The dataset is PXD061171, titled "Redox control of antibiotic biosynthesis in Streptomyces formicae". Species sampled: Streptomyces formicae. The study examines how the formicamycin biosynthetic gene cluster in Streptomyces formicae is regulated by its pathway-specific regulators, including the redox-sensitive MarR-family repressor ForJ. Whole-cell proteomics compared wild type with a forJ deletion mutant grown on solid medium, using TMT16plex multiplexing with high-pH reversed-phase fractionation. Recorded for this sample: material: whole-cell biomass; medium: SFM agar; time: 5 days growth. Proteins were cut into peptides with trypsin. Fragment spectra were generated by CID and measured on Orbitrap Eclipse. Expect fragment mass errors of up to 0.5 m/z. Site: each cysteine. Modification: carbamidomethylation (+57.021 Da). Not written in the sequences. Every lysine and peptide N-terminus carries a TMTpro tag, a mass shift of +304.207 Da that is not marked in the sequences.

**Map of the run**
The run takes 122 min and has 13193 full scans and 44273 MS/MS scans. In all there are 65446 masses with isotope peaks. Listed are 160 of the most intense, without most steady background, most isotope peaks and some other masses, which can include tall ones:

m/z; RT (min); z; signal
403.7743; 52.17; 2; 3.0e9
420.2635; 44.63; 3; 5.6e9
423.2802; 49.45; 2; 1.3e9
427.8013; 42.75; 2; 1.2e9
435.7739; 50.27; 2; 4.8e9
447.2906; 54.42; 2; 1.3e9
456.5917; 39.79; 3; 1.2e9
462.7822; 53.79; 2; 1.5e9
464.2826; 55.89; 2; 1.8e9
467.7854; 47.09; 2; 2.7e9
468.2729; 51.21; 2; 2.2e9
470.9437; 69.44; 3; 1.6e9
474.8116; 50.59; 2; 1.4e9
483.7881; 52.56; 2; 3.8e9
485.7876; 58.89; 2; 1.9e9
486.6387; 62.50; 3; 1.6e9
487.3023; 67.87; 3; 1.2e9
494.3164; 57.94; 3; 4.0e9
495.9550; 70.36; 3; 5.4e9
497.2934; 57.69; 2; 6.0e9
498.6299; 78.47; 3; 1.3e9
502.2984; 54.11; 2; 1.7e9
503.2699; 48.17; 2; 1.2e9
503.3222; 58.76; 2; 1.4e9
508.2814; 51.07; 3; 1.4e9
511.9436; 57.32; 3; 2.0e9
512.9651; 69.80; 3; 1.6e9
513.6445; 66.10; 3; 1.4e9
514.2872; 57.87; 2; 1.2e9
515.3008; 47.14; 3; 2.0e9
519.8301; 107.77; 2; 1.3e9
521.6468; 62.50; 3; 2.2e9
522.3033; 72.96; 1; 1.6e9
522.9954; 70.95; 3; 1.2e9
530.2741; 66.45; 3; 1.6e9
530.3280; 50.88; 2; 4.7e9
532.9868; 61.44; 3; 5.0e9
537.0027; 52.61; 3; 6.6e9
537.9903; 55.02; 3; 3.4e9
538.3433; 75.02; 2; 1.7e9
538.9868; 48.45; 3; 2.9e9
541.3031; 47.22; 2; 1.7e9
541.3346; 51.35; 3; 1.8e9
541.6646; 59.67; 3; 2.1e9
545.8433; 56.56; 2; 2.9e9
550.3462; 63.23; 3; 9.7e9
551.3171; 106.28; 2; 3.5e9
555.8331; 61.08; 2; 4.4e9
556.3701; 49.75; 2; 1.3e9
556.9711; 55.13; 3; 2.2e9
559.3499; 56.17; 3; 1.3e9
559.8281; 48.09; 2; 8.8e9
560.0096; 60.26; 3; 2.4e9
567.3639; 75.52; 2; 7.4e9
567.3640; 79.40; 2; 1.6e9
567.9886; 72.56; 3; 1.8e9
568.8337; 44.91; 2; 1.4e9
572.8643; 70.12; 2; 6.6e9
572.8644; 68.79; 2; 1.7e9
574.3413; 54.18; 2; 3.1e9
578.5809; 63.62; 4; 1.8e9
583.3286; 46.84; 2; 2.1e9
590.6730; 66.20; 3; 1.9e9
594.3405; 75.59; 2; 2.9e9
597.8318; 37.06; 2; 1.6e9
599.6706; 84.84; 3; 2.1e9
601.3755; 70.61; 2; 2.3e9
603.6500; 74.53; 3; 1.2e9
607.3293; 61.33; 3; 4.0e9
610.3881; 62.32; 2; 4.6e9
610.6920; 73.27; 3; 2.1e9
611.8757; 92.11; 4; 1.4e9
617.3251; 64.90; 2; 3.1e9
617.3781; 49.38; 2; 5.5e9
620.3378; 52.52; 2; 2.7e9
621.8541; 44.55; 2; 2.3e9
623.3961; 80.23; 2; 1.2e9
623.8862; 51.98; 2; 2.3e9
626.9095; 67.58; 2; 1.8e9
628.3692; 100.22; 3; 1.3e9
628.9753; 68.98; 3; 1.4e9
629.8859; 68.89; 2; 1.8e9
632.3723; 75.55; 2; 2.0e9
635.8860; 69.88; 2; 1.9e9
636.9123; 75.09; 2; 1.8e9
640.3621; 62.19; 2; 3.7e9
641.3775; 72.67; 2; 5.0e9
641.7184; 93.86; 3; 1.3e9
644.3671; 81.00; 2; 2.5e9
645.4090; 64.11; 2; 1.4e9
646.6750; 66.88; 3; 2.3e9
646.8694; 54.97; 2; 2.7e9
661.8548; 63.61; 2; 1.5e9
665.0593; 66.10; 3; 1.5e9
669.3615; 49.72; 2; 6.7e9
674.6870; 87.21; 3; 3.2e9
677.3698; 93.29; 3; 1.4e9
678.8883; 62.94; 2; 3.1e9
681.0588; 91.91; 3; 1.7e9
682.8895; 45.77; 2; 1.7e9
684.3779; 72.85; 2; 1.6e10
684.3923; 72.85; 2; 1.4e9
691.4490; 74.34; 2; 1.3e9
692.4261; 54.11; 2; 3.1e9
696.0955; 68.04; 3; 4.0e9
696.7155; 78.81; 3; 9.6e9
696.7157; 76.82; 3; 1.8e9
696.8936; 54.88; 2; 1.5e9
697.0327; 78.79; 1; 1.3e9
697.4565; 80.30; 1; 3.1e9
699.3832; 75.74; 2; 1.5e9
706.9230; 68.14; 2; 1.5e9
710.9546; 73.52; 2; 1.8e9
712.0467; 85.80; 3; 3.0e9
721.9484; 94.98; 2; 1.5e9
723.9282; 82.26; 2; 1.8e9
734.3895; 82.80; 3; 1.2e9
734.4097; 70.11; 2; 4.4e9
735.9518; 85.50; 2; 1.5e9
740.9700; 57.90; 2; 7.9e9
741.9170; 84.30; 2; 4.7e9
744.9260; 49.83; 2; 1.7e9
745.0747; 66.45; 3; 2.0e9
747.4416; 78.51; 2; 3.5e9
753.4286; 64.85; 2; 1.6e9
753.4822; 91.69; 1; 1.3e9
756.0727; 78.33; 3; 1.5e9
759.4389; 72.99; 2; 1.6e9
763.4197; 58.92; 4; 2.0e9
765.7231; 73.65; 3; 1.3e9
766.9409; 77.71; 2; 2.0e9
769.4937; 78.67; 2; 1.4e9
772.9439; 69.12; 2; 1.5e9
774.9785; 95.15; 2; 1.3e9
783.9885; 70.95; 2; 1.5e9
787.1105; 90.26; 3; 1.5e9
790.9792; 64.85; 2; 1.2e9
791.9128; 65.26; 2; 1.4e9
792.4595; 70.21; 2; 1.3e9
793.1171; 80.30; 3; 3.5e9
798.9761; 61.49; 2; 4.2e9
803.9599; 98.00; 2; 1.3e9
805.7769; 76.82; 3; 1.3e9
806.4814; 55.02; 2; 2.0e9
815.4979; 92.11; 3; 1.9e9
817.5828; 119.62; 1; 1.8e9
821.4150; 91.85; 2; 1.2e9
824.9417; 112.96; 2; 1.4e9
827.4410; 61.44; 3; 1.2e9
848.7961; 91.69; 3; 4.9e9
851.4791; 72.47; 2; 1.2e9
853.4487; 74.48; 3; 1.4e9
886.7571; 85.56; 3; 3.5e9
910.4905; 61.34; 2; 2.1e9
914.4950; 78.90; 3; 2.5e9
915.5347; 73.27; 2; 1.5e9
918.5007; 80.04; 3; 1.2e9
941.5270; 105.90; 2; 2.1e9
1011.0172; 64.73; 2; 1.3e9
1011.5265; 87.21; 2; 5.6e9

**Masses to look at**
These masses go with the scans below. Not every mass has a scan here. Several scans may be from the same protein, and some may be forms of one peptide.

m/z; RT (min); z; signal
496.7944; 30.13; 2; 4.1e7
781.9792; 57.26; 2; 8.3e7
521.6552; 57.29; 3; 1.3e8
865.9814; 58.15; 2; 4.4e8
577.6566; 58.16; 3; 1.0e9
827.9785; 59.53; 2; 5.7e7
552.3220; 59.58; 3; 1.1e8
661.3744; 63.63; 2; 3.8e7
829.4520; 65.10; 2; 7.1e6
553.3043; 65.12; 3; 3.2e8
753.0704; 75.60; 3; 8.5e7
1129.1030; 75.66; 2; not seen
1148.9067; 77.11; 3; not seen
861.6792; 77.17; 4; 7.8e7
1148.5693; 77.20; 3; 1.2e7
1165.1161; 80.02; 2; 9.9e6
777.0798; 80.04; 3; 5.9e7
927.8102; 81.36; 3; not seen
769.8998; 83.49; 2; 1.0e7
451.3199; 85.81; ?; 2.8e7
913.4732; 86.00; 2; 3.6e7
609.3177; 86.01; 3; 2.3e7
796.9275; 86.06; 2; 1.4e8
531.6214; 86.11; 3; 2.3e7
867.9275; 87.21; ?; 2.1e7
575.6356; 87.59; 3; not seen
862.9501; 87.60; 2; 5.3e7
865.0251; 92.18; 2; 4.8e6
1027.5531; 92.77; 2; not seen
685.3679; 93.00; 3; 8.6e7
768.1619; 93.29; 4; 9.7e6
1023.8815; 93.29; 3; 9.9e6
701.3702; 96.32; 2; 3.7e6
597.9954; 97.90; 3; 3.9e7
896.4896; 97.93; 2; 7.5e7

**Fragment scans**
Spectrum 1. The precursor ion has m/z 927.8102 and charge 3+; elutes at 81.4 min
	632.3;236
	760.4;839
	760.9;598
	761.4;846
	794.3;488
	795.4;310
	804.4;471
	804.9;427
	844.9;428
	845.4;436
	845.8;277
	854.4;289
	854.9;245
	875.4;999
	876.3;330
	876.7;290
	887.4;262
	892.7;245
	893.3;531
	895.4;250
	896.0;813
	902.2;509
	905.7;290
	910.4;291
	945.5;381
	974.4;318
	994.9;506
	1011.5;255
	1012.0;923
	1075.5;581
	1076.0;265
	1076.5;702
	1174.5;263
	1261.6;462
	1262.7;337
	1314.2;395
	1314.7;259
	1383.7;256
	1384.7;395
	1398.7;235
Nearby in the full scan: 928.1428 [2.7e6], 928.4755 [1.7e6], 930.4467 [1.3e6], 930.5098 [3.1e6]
Leading candidate: FNLDFGGNTLHSVTVN[Deamidated]GAPATTSR, 90%
Fragment ions:
y6 632.3
y8 760.4
y9 875.4
y10 974.4
y11 1075.5
y12 1174.5
y13 1261.6
y14 1398.7
y18^2 892.7
y20^2 994.9
b4 794.3
b10 1383.7
b11^2 760.9
b12^2 804.4
b13^2 854.4
b16^2 1012.0
b18^2 1076.0
y17-H2O^2 854.9
b14-H2O^2 895.4
b4 iso1 795.4
y9 iso1 876.3
y13 iso1 1262.7

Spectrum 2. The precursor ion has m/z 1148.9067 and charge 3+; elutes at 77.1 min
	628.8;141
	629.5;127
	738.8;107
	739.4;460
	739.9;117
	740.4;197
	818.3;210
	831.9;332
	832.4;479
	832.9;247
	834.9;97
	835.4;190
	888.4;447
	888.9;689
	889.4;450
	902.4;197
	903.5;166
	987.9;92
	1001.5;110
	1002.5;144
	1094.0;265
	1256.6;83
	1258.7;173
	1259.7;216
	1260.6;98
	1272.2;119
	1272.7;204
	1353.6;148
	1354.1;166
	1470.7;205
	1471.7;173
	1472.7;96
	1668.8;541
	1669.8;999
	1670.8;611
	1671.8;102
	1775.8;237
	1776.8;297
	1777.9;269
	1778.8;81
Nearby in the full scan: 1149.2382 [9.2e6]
Leading candidate: HRDDAIEDYGWIPTPDGTVVYPQPNGAR picked at isotope +1, 85%
Fragment ions:
y7 739.4
y8 902.4
y9 1001.5
y12 1258.7
y14 1470.7
y16 1668.8
y16^2 835.4
b8 1256.6
b8^2 628.8
b10^2 738.8
b11^2 831.9
b12 1775.8
b12^2 888.9
b14^2 987.9
b21^2 1353.6
y14 iso1 1471.7
b12 iso1 1776.8

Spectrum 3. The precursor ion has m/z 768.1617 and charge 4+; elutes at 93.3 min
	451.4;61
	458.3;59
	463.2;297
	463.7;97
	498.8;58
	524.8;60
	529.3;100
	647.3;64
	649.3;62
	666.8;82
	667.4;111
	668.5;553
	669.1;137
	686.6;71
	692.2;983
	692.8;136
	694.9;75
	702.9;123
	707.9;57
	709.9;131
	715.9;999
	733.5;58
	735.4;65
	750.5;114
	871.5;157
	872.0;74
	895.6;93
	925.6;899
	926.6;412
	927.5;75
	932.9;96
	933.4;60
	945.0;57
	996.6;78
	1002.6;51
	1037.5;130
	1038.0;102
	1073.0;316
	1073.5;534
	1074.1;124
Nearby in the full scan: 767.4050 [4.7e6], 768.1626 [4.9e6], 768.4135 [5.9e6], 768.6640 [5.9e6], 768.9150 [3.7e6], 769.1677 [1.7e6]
Leading candidate: VSVDTLEGNLHSGQFGGAAPDALAALVR, 90%
Fragment ions:
y4 458.3
y5 529.3
y9 925.6
y10 996.6
y10^2 498.8
b10^2 666.8
b11^2 735.4
b14^2 871.5
b15^2 945.0
b18^2 1037.5
b19^2 1073.5
a2 or y9^2 463.2
y9 iso1 926.6

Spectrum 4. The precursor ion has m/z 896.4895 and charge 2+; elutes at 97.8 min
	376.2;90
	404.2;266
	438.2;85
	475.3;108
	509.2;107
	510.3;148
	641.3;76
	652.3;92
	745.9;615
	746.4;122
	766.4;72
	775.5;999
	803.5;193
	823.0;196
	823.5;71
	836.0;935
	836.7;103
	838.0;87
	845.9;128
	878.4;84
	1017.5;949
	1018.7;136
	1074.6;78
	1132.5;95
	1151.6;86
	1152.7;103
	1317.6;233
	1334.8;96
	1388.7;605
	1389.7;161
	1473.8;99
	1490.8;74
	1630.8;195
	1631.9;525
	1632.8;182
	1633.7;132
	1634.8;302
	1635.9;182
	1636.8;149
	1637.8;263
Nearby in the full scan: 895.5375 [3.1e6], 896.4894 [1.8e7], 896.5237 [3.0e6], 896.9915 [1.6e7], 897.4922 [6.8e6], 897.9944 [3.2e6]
Leading candidate: VAGQDLEGFLRPW, 99%
Fragment ions:
y8 1017.5
y8^2 509.2
y9 1132.5
y11 1317.6
y12 1388.7
b1 404.2
b2 475.3
b8 1074.6
b10 1334.8
b11 1490.8
b11^2 745.9
b11-NH3 1473.8
a1 376.2
y6 or b5 775.5
y8 iso1 1018.7
y12 iso1 1389.7

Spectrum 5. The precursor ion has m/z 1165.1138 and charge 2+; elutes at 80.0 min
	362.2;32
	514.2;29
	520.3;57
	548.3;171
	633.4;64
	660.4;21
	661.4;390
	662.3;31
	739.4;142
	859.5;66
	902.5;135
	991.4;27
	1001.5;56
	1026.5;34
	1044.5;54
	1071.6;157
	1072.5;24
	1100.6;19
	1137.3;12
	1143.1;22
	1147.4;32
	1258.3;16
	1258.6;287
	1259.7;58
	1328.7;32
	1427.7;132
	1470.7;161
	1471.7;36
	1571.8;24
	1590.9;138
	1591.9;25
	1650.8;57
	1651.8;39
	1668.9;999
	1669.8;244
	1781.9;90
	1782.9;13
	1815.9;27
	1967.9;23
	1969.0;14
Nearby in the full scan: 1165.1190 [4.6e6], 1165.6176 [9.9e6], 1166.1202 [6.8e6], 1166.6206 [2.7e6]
Leading candidate: GWIPTPDGTVVYPQPNGAR, 99%
Fragment ions:
y5 514.2
y7 739.4
y8 902.5
y9 1001.5
y12 1258.6
y14 1470.7
y15 1571.8
y16 1668.9
y17 1781.9
y18 1967.9
b1 362.2
b2 548.3
b3 661.4
b5 859.5
b7 1071.6
b10 1328.7
b11 1427.7
b12 1590.9
b14 1815.9
y16-H2O 1650.8
a2 520.3
a3 633.4
b3 iso1 662.3
b7 iso1 1072.5
y12 iso1 1259.7
y14 iso1 1471.7
b12 iso1 1591.9
y16 iso1 1669.8
y17 iso1 1782.9
y18 iso1 1969.0

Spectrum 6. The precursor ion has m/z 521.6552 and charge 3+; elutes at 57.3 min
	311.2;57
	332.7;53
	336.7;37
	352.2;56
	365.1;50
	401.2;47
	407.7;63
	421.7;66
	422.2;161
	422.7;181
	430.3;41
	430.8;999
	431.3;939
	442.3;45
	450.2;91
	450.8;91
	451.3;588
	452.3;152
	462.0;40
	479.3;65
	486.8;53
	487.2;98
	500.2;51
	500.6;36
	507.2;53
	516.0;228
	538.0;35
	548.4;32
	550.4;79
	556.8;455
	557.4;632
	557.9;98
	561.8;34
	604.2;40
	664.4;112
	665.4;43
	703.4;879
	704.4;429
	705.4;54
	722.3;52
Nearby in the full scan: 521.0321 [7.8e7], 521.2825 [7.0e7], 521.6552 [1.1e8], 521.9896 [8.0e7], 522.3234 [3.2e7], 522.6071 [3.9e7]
Leading candidate: ANGGVPVNVK, 99%
Fragment ions:
y1 451.3
y2 550.4
y3 664.4
y5^2 430.8
b4 604.2
b5 703.4
b7^2 450.2
b9^2 556.8
prec-H2O^3 516.0
y1 iso1 452.3
y3 iso1 665.4
b5 iso1 704.4

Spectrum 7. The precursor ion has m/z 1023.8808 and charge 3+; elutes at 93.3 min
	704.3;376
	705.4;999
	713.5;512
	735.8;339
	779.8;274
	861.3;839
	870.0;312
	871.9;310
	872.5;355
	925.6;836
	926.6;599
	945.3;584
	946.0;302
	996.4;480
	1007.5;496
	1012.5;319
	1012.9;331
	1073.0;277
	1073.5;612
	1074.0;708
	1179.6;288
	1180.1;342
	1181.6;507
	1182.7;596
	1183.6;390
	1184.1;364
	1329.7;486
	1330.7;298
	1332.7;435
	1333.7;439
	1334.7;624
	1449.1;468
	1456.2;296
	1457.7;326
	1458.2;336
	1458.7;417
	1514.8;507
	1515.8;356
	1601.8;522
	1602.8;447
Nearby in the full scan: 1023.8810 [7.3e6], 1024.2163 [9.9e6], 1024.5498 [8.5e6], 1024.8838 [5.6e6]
Same neutral mass as scan 3, at another charge and at about the same time. Shared peaks include scan 3's b14^2, b15^2, b19^2, y9 and y10.
Leading candidate: VSVDTLEGNLHSGQFGGAAPDALAALVR, 90%
Fragment ions:
y7 713.5
y9 925.6
y10 996.4
y13 1181.6
y27^2 1333.7
b4 705.4
b10 1332.7
b14^2 871.9
b15^2 945.3
b19^2 1073.5
b21^2 1179.6
y9 iso1 926.6

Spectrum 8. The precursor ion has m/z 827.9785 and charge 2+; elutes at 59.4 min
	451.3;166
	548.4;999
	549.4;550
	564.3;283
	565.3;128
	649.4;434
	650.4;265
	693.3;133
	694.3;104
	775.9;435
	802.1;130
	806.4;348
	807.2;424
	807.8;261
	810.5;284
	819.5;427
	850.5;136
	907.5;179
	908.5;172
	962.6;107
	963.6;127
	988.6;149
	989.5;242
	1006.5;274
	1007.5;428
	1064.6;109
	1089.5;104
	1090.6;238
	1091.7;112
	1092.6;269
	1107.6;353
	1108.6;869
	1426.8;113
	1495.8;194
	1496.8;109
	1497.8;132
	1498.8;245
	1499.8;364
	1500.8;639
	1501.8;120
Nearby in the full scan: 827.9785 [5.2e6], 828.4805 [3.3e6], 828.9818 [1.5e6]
Leading candidate: SGDELTVTPK, 99%
Fragment ions:
y1 451.3
y2 548.4
y3 649.4
y6 962.6
y7 1091.7
b3 564.3
b4 693.3
b5 806.4
b6 907.5
b7 1006.5
b8 1107.6
b7-H2O 988.6
b8-H2O 1089.5
b3 iso1 565.3

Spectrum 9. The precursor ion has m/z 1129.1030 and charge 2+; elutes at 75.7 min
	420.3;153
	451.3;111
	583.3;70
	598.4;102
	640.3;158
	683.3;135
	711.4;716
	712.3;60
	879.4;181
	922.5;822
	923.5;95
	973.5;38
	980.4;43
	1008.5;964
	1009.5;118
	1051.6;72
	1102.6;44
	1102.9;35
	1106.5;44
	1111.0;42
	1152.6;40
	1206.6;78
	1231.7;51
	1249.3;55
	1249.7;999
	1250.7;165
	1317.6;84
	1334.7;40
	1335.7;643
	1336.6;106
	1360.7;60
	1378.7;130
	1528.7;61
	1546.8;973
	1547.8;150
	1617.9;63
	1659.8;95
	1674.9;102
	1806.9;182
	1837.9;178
Leading candidate: DYGAPAEPTEPNLFK, 99%
Fragment ions:
y1 451.3
y2 598.4
y5 922.5
y6 1051.6
y7 1152.6
y8 1249.7
y9 1378.7
y11 1546.8
y12 1617.9
y13 1674.9
y14 1837.9
b1 420.3
b2 583.3
b3 640.3
b6 879.4
b7 1008.5
b9 1206.6
b10 1335.7
b13 1659.8
b14 1806.9
y8-H2O 1231.7
y9-H2O 1360.7
b10-H2O 1317.6
a4 683.3
a7 980.4
b4 or y3 711.4
y5 iso1 923.5
b7 iso1 1009.5
y8 iso1 1250.7
b10 iso1 1336.6
y11 iso1 1547.8

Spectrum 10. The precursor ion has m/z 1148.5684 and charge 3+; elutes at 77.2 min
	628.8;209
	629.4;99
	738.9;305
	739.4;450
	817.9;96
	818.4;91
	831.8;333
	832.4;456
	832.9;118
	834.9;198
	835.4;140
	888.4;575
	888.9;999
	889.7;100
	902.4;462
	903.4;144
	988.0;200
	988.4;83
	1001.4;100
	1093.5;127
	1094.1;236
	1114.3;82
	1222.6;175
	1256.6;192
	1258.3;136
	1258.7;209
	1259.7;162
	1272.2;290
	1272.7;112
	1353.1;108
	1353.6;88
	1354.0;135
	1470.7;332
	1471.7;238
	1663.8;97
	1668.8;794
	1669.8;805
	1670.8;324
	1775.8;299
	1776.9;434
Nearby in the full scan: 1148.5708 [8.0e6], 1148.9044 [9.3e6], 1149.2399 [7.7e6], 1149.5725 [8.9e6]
Compared with scan 5, this peptide measures about 1114.47 Da heavier. Recurring here: that scan's y7, y8, y9, y12, y14 and y16. Moved by the same mass: scan 5's b3 to 1775.8 (b12 here).
Leading candidate: HRDDAIEDYGWIPTPDGTVVYPQPNGAR, 90%
Fragment ions:
y7 739.4
y8 902.4
y9 1001.4
y12 1258.7
y14 1470.7
y16 1668.8
y16^2 834.9
b8 1256.6
b8^2 628.8
b10^2 738.9
b11^2 832.4
b12 1775.8
b12^2 888.9
b14^2 988.0
b16^2 1093.5
b21^2 1353.1
y8 iso1 903.4
y12 iso1 1259.7
y14 iso1 1471.7
y16 iso1 1669.8

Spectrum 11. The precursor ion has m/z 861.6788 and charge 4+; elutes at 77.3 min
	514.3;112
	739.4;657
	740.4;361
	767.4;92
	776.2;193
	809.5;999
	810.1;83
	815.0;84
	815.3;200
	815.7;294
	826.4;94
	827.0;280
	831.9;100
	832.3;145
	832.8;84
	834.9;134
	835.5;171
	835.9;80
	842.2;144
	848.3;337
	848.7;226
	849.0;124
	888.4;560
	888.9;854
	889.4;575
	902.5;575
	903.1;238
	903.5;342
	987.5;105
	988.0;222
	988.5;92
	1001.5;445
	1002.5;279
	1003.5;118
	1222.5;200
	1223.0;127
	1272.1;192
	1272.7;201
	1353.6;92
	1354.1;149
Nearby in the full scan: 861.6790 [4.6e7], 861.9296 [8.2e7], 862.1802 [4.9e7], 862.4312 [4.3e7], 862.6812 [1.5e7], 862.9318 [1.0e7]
Same neutral mass as scan 10, at another charge and at about the same time. The peaks in common include that scan's b11^2, b12^2, b14^2, b21^2, y7, y8, y9 and y16^2.
Leading candidate: HRDDAIEDYGWIPTPDGTVVYPQPNGAR, 90%
Fragment ions:
y5 514.3
y7 739.4
y8 902.5
y9 1001.5
y16^2 834.9
b11^2 832.3
b12^2 888.9
b14^2 987.5
b19^2 1222.5
b19^3 815.3
b20^2 1272.1
b20^3 848.3
b21^2 1353.6
y7 iso1 740.4
y9 iso1 1002.5

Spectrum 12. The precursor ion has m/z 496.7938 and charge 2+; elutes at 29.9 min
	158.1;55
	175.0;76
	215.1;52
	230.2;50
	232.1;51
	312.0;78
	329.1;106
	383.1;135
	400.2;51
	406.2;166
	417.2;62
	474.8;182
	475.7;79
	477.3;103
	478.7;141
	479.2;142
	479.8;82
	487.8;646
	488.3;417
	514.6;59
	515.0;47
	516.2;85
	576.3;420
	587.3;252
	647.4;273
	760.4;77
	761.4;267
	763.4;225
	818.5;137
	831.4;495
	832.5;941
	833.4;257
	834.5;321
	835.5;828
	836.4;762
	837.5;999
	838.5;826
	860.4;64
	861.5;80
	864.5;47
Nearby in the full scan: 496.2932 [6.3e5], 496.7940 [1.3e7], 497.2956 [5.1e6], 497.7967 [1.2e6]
Leading candidate: TAVANGR, 99%
Fragment ions:
y1 175.0
y2 232.1
y4 417.2
y5 516.2
y6 587.3
b1 406.2
b2 477.3
b3 576.3
b4 647.4
b5 761.4
b6 818.5
y1-NH3 158.1
y2-NH3 215.1
y3-NH3 329.1
y4-NH3 400.2
prec-H2O^2 487.8

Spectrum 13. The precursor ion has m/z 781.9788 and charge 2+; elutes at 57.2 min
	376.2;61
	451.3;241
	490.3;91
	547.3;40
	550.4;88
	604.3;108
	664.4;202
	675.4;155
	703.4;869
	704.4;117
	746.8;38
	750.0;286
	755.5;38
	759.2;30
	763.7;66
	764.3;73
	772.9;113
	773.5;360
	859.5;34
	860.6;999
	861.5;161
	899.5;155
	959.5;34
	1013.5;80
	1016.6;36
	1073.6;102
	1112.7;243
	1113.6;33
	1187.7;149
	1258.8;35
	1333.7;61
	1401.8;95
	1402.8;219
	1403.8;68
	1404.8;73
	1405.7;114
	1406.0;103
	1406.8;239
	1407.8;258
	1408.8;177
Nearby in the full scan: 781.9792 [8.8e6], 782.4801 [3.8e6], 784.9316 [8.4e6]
The same neutral mass as scan 6, in a different charge state and at about the same time. The peaks in common include that scan's b4, b5, y1, y2 and y3.
Leading candidate: ANGGVPVNVK, 99%
Fragment ions:
y1 451.3
y2 550.4
y3 664.4
y4 763.7
y5 860.6
y6 959.5
y7 1016.6
y8 1073.6
y9 1187.7
b1 376.2
b2 490.3
b3 547.3
b4 604.3
b5 703.4
b7 899.5
b8 1013.5
b9 1112.7
a5 675.4
prec-H2O^2 772.9
b5 iso1 704.4
y5 iso1 861.5
b9 iso1 1113.6

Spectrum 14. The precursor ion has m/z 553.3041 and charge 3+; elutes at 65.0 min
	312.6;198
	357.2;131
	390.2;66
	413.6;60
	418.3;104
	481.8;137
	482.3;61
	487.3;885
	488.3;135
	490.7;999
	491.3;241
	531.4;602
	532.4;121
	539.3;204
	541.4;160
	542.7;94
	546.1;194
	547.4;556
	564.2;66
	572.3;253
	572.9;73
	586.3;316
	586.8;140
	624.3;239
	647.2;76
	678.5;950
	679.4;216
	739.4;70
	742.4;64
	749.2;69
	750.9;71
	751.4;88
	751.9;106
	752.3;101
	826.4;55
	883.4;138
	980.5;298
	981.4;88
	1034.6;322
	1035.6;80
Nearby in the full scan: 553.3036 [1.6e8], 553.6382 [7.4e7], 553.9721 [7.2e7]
Leading candidate: LIFPGSDHPSQR, 99%
Fragment ions:
y3 390.2
y4 487.3
y5 624.3
y5^2 312.6
y6 739.4
y7 826.4
y7^2 413.6
y8 883.4
y9 980.5
y9^2 490.7
y10^2 564.2
b1 418.3
b2 531.4
b7 1034.6
b8^2 586.3
b11^2 742.4
y9-H2O^2 481.8
b3 or b10^2 678.5
prec-H2O^3 547.4
y4 iso1 488.3
b2 iso1 532.4
y9 iso1 981.4
b7 iso1 1035.6

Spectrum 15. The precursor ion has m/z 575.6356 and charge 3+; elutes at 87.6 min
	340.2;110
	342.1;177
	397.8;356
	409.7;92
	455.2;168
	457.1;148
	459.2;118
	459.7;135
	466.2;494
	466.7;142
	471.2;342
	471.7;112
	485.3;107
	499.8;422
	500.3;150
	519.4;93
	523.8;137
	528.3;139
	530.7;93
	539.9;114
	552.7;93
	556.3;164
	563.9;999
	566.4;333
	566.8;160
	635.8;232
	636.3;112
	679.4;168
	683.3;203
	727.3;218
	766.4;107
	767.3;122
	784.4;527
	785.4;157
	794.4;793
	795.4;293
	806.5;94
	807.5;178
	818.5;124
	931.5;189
Compared with scan 1, this peptide measures about 1056.52 Da lighter. Shared peaks include scan 1's b4. Shifted by that mass, divided by the ion's charge: scan 1's y14 to 342.1 (y3 here), y20^2 to 466.2 (y9^2 here).
Leading candidate: FNLDFGGNTLHSV, 99%
Fragment ions:
y3 342.1
y4 455.2
y5 556.3
y7 727.3
y8 784.4
y9 931.5
y9^2 466.2
y10^2 523.8
b2 566.4
b3 679.4
b4 794.4
b4^2 397.8
b6^2 499.8
b7^2 528.3
b9^2 635.8
y8-NH3 767.3
b7-H2O^2 519.4
y8-H2O or a4 766.4
y8 iso1 785.4
b4 iso1 795.4

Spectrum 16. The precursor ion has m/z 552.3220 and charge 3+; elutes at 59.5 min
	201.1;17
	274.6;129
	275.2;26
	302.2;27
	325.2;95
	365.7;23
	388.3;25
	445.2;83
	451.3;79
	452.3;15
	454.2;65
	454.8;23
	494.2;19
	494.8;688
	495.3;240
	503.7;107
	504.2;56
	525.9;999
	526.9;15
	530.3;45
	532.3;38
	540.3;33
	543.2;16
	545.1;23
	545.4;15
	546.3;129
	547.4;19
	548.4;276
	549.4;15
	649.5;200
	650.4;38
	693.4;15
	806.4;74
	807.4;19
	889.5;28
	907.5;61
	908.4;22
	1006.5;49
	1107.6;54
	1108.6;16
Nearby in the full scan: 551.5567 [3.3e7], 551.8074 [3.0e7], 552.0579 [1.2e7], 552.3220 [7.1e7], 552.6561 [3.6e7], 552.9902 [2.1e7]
The same neutral mass as scan 8, at another charge and at about the same time. Recurring here: that scan's b5, b6, b7, b8, y1, y2 and y3.
Leading candidate: SGDELTVTPK, 99%
Fragment ions:
y1 451.3
y2 548.4
y2^2 274.6
y3 649.5
y3^2 325.2
b5 806.4
b6 907.5
b6^2 454.2
b7 1006.5
b7^2 503.7
b8 1107.6
y2-H2O 530.3
b6-H2O 889.5
b6-H2O^2 445.2
b7-H2O^2 494.8
y1 iso1 452.3
y2 iso1 549.4
y3 iso1 650.4
b5 iso1 807.4
b6 iso1 908.4
b8 iso1 1108.6

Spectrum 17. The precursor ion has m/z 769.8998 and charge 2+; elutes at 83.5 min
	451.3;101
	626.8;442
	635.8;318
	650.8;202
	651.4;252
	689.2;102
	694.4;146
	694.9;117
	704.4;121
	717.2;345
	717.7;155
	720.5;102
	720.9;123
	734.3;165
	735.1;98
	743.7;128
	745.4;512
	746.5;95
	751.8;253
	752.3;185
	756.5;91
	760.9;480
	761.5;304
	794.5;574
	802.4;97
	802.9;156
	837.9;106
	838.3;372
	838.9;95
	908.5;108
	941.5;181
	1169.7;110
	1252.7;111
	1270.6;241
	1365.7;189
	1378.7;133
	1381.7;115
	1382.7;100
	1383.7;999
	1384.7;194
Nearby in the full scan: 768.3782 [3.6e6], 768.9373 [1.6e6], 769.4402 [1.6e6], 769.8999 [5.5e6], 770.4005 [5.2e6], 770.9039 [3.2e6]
Leading candidate: FNLDFGGNTLH, 99%
Fragment ions:
y7 745.4
b4 794.5
b5 941.5
b8 1169.7
b9 1270.6
b10 1383.7
b9-H2O 1252.7
b10-H2O 1365.7
a3 651.4
prec-H2O^2 760.9
y7 iso1 746.5
b10 iso1 1384.7

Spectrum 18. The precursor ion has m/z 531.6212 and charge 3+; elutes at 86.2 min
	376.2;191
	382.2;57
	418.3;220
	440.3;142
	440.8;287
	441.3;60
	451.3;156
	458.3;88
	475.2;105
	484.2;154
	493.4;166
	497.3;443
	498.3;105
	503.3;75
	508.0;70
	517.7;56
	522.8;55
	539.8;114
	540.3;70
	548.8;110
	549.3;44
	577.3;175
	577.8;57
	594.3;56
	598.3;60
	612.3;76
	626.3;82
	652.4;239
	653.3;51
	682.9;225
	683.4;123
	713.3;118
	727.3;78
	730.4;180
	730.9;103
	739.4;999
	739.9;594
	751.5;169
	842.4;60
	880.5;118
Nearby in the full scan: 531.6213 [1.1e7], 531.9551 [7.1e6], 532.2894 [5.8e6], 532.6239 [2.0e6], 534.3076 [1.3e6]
Leading candidate: FTVVESEGPGGLP, 99%
Fragment ions:
y5 440.3
y6 497.3
y7 626.3
y8 713.3
y9 842.4
b3 652.4
b4 751.5
b5 880.5
b6^2 484.2
b7^2 548.8
b8^2 577.3
b11^2 682.9
b12^2 739.4
b7-H2O^2 539.8
b12-H2O^2 730.4
y6 iso1 498.3
b3 iso1 653.3

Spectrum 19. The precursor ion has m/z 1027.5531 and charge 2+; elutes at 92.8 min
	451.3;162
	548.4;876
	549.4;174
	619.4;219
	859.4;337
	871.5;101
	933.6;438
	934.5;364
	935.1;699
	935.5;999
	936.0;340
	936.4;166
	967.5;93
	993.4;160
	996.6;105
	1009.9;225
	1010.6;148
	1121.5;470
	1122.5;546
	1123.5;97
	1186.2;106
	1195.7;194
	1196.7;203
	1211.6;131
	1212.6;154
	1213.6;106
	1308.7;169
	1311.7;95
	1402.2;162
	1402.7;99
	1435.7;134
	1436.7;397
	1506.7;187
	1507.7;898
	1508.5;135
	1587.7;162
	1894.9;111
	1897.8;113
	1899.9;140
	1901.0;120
Leading candidate: YYLDFDWQAPK, 90%
Fragment ions:
y1 451.3
y2 548.4
y3 619.4
y5 933.6
y7 1195.7
b4 859.4
b6 1121.5
b8 1435.7
b9 1506.7
y2 iso1 549.4

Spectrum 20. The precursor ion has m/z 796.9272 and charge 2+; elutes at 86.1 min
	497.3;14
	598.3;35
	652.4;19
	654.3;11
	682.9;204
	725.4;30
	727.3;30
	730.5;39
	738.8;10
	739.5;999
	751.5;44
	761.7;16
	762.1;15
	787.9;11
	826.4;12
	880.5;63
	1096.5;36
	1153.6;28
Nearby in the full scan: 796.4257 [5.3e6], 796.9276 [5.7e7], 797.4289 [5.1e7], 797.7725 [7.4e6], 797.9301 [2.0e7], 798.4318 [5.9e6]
The same neutral mass as scan 18, at another charge and at about the same time. The peaks in common include scan 18's b3, b4, b5 and b11^2.
Leading candidate: FTVVESEGPGGLP, 90%
Fragment ions:
b3 652.4
b4 751.5
b5 880.5
b7 1096.5
b8 1153.6
b11^2 682.9

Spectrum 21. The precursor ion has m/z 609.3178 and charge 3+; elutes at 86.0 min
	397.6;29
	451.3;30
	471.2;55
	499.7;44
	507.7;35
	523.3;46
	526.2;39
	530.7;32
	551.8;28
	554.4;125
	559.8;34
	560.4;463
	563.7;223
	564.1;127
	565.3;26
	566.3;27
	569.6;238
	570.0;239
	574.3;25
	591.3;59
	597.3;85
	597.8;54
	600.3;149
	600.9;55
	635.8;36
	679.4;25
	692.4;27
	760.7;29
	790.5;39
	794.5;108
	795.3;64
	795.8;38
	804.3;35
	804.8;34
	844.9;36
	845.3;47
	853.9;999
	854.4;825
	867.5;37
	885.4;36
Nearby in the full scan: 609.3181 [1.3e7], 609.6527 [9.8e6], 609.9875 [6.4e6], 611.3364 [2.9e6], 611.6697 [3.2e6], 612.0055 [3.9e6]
Against scan 15, this peptide measures about 101.05 Da heavier. Recurring here: that scan's b2, b3 and b4. Shifted by that mass, divided by the ion's charge: scan 15's y8 to 885.4 (y9 here), y10^2 to 574.3 (y11^2 here).
Leading candidate: FNLDFGGNTLHSVT, 99%
Fragment ions:
y9 885.4
y11^2 574.3
b2 566.3
b3 679.4
b4 794.5
b13^2 853.9
b4 iso1 795.3

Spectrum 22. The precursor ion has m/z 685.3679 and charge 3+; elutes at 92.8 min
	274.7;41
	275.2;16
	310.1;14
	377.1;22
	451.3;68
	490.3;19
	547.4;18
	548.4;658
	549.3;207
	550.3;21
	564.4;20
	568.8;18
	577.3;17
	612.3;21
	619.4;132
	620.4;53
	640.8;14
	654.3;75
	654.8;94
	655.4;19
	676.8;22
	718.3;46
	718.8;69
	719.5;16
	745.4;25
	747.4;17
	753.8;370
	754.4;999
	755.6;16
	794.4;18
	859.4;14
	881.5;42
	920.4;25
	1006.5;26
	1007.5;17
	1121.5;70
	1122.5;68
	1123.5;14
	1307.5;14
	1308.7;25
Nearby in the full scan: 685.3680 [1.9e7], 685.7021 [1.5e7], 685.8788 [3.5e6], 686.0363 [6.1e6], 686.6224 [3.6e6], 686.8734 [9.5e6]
Same neutral mass as scan 19, in a different charge state and at about the same time. The peaks in common include that scan's b4, b6, y1, y2 and y3.
Leading candidate: YYLDFDWQAPK, 99%
Fragment ions:
y1 451.3
y2 548.4
y2^2 274.7
y3 619.4
b4 859.4
b5 1006.5
b6 1121.5
b7^2 654.3
b8^2 718.8
b9^2 753.8
y2 iso1 549.3
y3 iso1 620.4
b5 iso1 1007.5

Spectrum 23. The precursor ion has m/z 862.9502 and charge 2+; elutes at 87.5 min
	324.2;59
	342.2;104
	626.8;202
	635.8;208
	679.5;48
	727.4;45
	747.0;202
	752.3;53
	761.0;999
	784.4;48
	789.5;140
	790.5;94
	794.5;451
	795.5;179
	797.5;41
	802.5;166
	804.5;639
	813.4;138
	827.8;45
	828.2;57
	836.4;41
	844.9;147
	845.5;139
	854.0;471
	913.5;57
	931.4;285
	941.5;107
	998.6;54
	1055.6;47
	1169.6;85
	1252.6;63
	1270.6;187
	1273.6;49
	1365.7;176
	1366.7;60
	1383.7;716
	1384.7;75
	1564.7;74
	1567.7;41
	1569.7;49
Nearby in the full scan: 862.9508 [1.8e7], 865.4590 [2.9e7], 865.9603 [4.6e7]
Same neutral mass as scan 15, at another charge and at about the same time. Recurring here: scan 15's b3, b4, y3, y7, y8 and y9.
Leading candidate: FNLDFGGNTLHSV, 99%
Fragment ions:
y3 342.2
y7 727.4
y8 784.4
y9 931.4
y12 1273.6
b3 679.5
b4 794.5
b5 941.5
b6 998.6
b7 1055.6
b8 1169.6
b9 1270.6
b10 1383.7
b11^2 761.0
b12^2 804.5
y3-H2O 324.2
b9-H2O 1252.6
b10-H2O 1365.7
prec-H2O^2 854.0
b4 iso1 795.5
b10 iso1 1384.7

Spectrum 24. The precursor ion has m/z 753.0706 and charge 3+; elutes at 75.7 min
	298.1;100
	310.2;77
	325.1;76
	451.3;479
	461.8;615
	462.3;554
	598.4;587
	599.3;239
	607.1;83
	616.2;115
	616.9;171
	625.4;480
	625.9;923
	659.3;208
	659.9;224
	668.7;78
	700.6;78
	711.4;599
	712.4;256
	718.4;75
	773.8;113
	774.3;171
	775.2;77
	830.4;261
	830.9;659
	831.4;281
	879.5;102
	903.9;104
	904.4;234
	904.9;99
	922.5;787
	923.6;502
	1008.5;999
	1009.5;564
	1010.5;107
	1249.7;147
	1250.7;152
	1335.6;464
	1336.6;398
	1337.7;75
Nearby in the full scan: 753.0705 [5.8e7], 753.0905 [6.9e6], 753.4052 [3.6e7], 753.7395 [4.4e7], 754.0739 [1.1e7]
Same neutral mass as scan 9, in a different charge state and at about the same time. The peaks in common include that scan's b6, b7, b10, y1, y2, y5 and y8.
Leading candidate: DYGAPAEPTEPNLFK, 90%
Fragment ions:
y1 451.3
y2 598.4
y3 711.4
y5 922.5
y5^2 461.8
y8 1249.7
y8^2 625.4
b6 879.5
b7 1008.5
b10 1335.6
b10^2 668.7
b13^2 830.9
b14^2 904.4
y8-H2O^2 616.2
b10-H2O^2 659.3
b12^2 or y11^2 773.8
y2 iso1 599.3
y3 iso1 712.4
y5 iso1 923.6
b7 iso1 1009.5
b10 iso1 1336.6

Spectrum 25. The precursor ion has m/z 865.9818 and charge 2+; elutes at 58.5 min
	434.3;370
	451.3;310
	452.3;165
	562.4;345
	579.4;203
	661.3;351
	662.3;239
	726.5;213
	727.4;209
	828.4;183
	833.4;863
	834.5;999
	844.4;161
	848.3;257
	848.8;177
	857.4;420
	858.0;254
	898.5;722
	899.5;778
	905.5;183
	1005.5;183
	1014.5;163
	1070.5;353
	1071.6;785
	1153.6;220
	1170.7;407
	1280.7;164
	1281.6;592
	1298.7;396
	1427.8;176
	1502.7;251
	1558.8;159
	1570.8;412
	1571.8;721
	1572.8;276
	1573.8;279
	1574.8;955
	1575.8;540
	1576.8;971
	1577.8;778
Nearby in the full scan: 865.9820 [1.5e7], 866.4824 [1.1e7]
Leading candidate: EQVGDATFQK, 99%
Fragment ions:
y1 451.3
y2 579.4
y3 726.5
y5 898.5
y7 1070.5
b1 434.3
b2 562.4
b3 661.3
b5 833.4
b7 1005.5
b9 or y9-NH3 1280.7

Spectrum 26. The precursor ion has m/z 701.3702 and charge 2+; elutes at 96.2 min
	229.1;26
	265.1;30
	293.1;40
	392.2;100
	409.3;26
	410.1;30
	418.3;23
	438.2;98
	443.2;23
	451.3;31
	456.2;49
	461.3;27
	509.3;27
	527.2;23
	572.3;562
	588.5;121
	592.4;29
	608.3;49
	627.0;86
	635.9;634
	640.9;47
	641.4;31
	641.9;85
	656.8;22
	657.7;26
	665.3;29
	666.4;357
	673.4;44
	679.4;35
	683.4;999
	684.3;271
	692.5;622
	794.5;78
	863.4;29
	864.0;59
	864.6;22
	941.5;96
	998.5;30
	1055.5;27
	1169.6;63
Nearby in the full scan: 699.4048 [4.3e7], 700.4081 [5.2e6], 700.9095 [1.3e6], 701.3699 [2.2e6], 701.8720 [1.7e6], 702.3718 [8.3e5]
Compared with scan 17, the neutral mass is about 137.06 Da lighter. The peaks in common include scan 17's b4, b5 and b8. Moved by the same mass: scan 17's y7 to 608.3 (y6 here).
Leading candidate: FNLDFGGNTL, 95%
Fragment ions:
y5 461.3
y6 608.3
b3 679.4
b4 794.5
b5 941.5
b6 998.5
b7 1055.5
b8 1169.6
y5-H2O 443.2
prec-H2O^2 692.5

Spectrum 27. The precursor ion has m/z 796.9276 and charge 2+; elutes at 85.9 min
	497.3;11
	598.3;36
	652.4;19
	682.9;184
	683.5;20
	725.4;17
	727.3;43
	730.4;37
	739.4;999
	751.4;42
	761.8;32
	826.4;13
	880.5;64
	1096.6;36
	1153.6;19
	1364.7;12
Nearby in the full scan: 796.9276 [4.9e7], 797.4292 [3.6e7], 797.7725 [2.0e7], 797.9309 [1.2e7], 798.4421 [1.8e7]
Same precursor as scan 20 and at about the same time. The peaks in common include scan 20's b3, b4, b5, b7, b8 and b11^2.
Leading candidate: FTVVESEGPGGLP, 90%
Fragment ions:
y6 497.3
b3 652.4
b4 751.4
b5 880.5
b7 1096.6
b8 1153.6
b11 1364.7
b11^2 682.9

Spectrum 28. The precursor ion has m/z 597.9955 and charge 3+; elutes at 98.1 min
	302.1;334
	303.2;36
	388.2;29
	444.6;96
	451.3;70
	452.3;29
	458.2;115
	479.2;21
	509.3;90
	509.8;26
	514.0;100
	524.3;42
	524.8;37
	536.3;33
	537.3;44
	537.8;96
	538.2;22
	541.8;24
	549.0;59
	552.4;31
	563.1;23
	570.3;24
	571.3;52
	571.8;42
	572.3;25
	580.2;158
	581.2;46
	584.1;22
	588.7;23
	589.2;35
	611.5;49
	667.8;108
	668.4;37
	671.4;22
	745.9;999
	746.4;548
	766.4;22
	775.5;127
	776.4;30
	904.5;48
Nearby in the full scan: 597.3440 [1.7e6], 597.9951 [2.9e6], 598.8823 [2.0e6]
Leading candidate: VAGQDLEGFLRPW, 99%
Fragment ions:
y2 302.1
y3 458.2
y4 571.3
y7 904.5
b8^2 537.8
b9^2 611.5
b10^2 667.8
b11^2 745.9
b6^2 or y7-NH3^2 444.6
y8^2 or b7^2 509.3
y6 or b5 775.5

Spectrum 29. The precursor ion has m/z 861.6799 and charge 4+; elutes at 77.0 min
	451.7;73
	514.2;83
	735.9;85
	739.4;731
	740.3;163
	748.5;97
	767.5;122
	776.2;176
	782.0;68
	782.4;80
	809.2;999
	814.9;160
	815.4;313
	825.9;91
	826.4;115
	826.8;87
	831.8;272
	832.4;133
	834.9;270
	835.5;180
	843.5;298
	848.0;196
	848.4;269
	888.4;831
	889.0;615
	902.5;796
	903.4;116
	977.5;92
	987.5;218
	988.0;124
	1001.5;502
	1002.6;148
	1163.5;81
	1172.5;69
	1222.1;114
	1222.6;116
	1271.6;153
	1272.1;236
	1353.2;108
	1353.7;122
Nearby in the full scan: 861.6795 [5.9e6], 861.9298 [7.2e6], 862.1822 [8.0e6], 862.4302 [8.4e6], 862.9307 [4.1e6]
The same precursor as scan 11 and at about the same time. Shared peaks include that scan's b20^2, b20^3, b21^2, y5, y7, y8, y9 and y16^2.
Leading candidate: HRDDAIEDYGWIPTPDGTVVYPQPNGAR, 90%
Fragment ions:
y5 514.2
y7 739.4
y8 902.5
y8^2 451.7
y9 1001.5
y14^2 735.9
y16^2 834.9
b11^2 831.8
b12^2 888.4
b14^2 987.5
b17^3 748.5
b18^2 1172.5
b18^3 782.4
b19^2 1222.6
b19^3 815.4
b20^2 1272.1
b20^3 848.4
b21^2 1353.2
b23^3 977.5
b18-H2O^2 1163.5
y7 iso1 740.3
y8 iso1 903.4
y9 iso1 1002.6

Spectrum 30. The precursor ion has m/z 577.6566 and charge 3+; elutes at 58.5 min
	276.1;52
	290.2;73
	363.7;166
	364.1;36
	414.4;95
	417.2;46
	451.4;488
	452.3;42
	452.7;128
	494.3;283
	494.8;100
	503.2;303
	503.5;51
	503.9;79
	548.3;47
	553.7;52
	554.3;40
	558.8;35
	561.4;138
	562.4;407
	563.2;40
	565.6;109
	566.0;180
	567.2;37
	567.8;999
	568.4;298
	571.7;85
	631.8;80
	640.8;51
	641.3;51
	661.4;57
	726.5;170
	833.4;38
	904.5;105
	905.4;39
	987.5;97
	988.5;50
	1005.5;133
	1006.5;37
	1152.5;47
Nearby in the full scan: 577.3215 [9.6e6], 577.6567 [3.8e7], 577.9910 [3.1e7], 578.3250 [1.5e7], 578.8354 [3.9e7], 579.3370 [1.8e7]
The same neutral mass as scan 25, at another charge and at about the same time. Shared peaks include that scan's b2, b3, b5, b7, y1 and y3.
Leading candidate: EQVGDATFQK, 99%
Fragment ions:
y1 451.4
y2^2 290.2
y3 726.5
y3^2 363.7
y4^2 414.4
b2 562.4
b3 661.4
b5 833.4
b5^2 417.2
b6 904.5
b6^2 452.7
b7 1005.5
b7^2 503.2
b8 1152.5
y2-H2O 561.4
b7-H2O 987.5
b7-H2O^2 494.3
b8-H2O^2 567.8
b9-H2O^2 631.8
prec-H2O^3 571.7
y1 iso1 452.3
b2 iso1 563.2
b6 iso1 905.4
b7-H2O iso1 988.5
b7 iso1 1006.5

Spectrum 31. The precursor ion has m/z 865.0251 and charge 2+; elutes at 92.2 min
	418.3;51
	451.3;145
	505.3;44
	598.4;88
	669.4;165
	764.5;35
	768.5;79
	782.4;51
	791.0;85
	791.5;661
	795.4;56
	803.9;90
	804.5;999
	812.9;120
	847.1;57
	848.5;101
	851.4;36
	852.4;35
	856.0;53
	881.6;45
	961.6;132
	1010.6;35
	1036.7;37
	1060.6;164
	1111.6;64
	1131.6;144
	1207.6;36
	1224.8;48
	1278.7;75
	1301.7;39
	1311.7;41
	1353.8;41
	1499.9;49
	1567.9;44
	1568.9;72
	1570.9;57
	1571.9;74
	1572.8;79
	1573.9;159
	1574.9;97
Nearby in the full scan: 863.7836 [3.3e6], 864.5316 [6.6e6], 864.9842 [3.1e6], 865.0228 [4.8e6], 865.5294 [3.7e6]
Leading candidate: AELTELVAFK, 99%
Fragment ions:
y1 451.3
y2 598.4
y3 669.4
y4 768.5
y5 881.6
y6 1010.6
y7 1111.6
y8 1224.8
y9 1353.8
b2 505.3
b5 848.5
b6 961.6
b7 1060.6
b8 1131.6
b9 1278.7
prec-H2O^2 856.0

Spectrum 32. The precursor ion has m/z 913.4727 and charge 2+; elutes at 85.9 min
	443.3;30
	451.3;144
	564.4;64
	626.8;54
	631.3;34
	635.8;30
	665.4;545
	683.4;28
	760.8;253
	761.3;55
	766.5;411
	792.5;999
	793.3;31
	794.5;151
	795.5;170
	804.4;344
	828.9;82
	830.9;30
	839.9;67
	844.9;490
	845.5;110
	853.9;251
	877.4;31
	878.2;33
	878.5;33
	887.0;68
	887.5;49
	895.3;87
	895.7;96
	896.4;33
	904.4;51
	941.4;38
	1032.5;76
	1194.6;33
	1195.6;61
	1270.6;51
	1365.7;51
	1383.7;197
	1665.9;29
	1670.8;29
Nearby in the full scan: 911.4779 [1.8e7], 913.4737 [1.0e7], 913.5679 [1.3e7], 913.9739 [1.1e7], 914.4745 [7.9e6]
Against scan 23, this peptide measures about 101.05 Da heavier. Shared peaks include that scan's b4, b5, b9, b10, b11^2 and b12^2. Shifted by that mass: scan 23's y9 to 1032.5 (y10 here).
Leading candidate: FNLDFGGNTLHSVT, 99%
Fragment ions:
y10 1032.5
b4 794.5
b5 941.4
b9 1270.6
b10 1383.7
b11^2 760.8
b12^2 804.4
b13^2 853.9
b10-H2O 1365.7
b12-H2O^2 795.5
b13-H2O^2 844.9
a4 766.5
prec-H2O^2 904.4

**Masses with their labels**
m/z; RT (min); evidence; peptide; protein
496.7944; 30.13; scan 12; TAVANGR; Aminopeptidase N (A0A291Q3X4)
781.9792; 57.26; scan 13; ANGGVPVNVK; Catalyzes the cleavage of p-aminobenzoyl-glutamate to p-aminobenzoate and glutamate, subunit A (A0A291Q315)
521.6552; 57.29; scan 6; ANGGVPVNVK; Catalyzes the cleavage of p-aminobenzoyl-glutamate to p-aminobenzoate and glutamate, subunit A (A0A291Q315)
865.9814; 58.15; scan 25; EQVGDATFQK; Aminopeptidase N (A0A291Q3X4)
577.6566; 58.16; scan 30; EQVGDATFQK; Aminopeptidase N (A0A291Q3X4)
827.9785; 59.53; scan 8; SGDELTVTPK; Aminopeptidase N (A0A291Q3X4)
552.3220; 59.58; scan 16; SGDELTVTPK; Aminopeptidase N (A0A291Q3X4)
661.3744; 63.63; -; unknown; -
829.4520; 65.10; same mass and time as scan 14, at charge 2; LIFPGSDHPSQR; Aminopeptidase N (A0A291Q3X4)
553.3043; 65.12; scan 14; LIFPGSDHPSQR; Aminopeptidase N (A0A291Q3X4)
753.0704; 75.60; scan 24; DYGAPAEPTEPNLFK; Aminopeptidase N (A0A291Q3X4)
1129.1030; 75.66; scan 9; DYGAPAEPTEPNLFK; Aminopeptidase N (A0A291Q3X4)
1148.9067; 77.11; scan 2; HRDDAIEDYGWIPTPDGTVVYPQPNGAR picked at isotope +1; Aminopeptidase N (A0A291Q3X4)
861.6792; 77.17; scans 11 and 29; HRDDAIEDYGWIPTPDGTVVYPQPNGAR; Aminopeptidase N (A0A291Q3X4)
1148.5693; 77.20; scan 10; HRDDAIEDYGWIPTPDGTVVYPQPNGAR; Aminopeptidase N (A0A291Q3X4)
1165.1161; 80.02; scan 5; GWIPTPDGTVVYPQPNGAR; Aminopeptidase N (A0A291Q3X4)
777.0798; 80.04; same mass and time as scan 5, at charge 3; GWIPTPDGTVVYPQPNGAR; Aminopeptidase N (A0A291Q3X4)
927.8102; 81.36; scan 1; FNLDFGGNTLHSVTVN[Deamidated]GAPATTSR; Aminopeptidase N (A0A291Q3X4)
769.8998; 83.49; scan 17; FNLDFGGNTLH; Aminopeptidase N (A0A291Q3X4)
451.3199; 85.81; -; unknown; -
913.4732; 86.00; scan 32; FNLDFGGNTLHSVT; Aminopeptidase N (A0A291Q3X4)
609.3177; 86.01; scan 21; FNLDFGGNTLHSVT; Aminopeptidase N (A0A291Q3X4)
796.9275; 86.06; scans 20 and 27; FTVVESEGPGGLP; Aminopeptidase N (A0A291Q3X4)
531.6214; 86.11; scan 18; FTVVESEGPGGLP; Aminopeptidase N (A0A291Q3X4)
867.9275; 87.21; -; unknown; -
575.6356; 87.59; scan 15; FNLDFGGNTLHSV; Aminopeptidase N (A0A291Q3X4)
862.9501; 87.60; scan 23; FNLDFGGNTLHSV; Aminopeptidase N (A0A291Q3X4)
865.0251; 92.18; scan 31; AELTELVAFK; Catalyzes the cleavage of p-aminobenzoyl-glutamate to p-aminobenzoate and glutamate, subunit A (A0A291Q315)
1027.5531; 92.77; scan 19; YYLDFDWQAPK; Aminopeptidase N (A0A291Q3X4)
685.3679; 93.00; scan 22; YYLDFDWQAPK; Aminopeptidase N (A0A291Q3X4)
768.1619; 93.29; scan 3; VSVDTLEGNLHSGQFGGAAPDALAALVR; Catalyzes the cleavage of p-aminobenzoyl-glutamate to p-aminobenzoate and glutamate, subunit A (A0A291Q315)
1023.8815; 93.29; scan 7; VSVDTLEGNLHSGQFGGAAPDALAALVR; Catalyzes the cleavage of p-aminobenzoyl-glutamate to p-aminobenzoate and glutamate, subunit A (A0A291Q315)
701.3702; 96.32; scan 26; FNLDFGGNTL; Aminopeptidase N (A0A291Q3X4)
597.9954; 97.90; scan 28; VAGQDLEGFLRPW; Aminopeptidase N (A0A291Q3X4)
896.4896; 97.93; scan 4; VAGQDLEGFLRPW; Aminopeptidase N (A0A291Q3X4)

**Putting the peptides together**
- Scans 1, 2, 4, 5, 8, 9, 10, 11, 12, 14, 15, 16, 17, 18, 19, 20, 21, 22, 23, 24, 25, 26, 27, 28, 29, 30 and 32: 15 peptides of Aminopeptidase N (KY5_1178, A0A291Q3X4). These scans cover residues 65-75, 95-128, 152-191, 205-211, 245-257, 394-408, 424-433 and 459-471 of its 492 residues.
- Scans 3, 6, 7, 13 and 31: 3 peptides of Catalyzes the cleavage of p-aminobenzoyl-glutamate to p-aminobenzoate and glutamate, subunit A (KY5_0868, A0A291Q315). These scans cover residues 19-28, 140-149 and 206-233 of its 451 residues.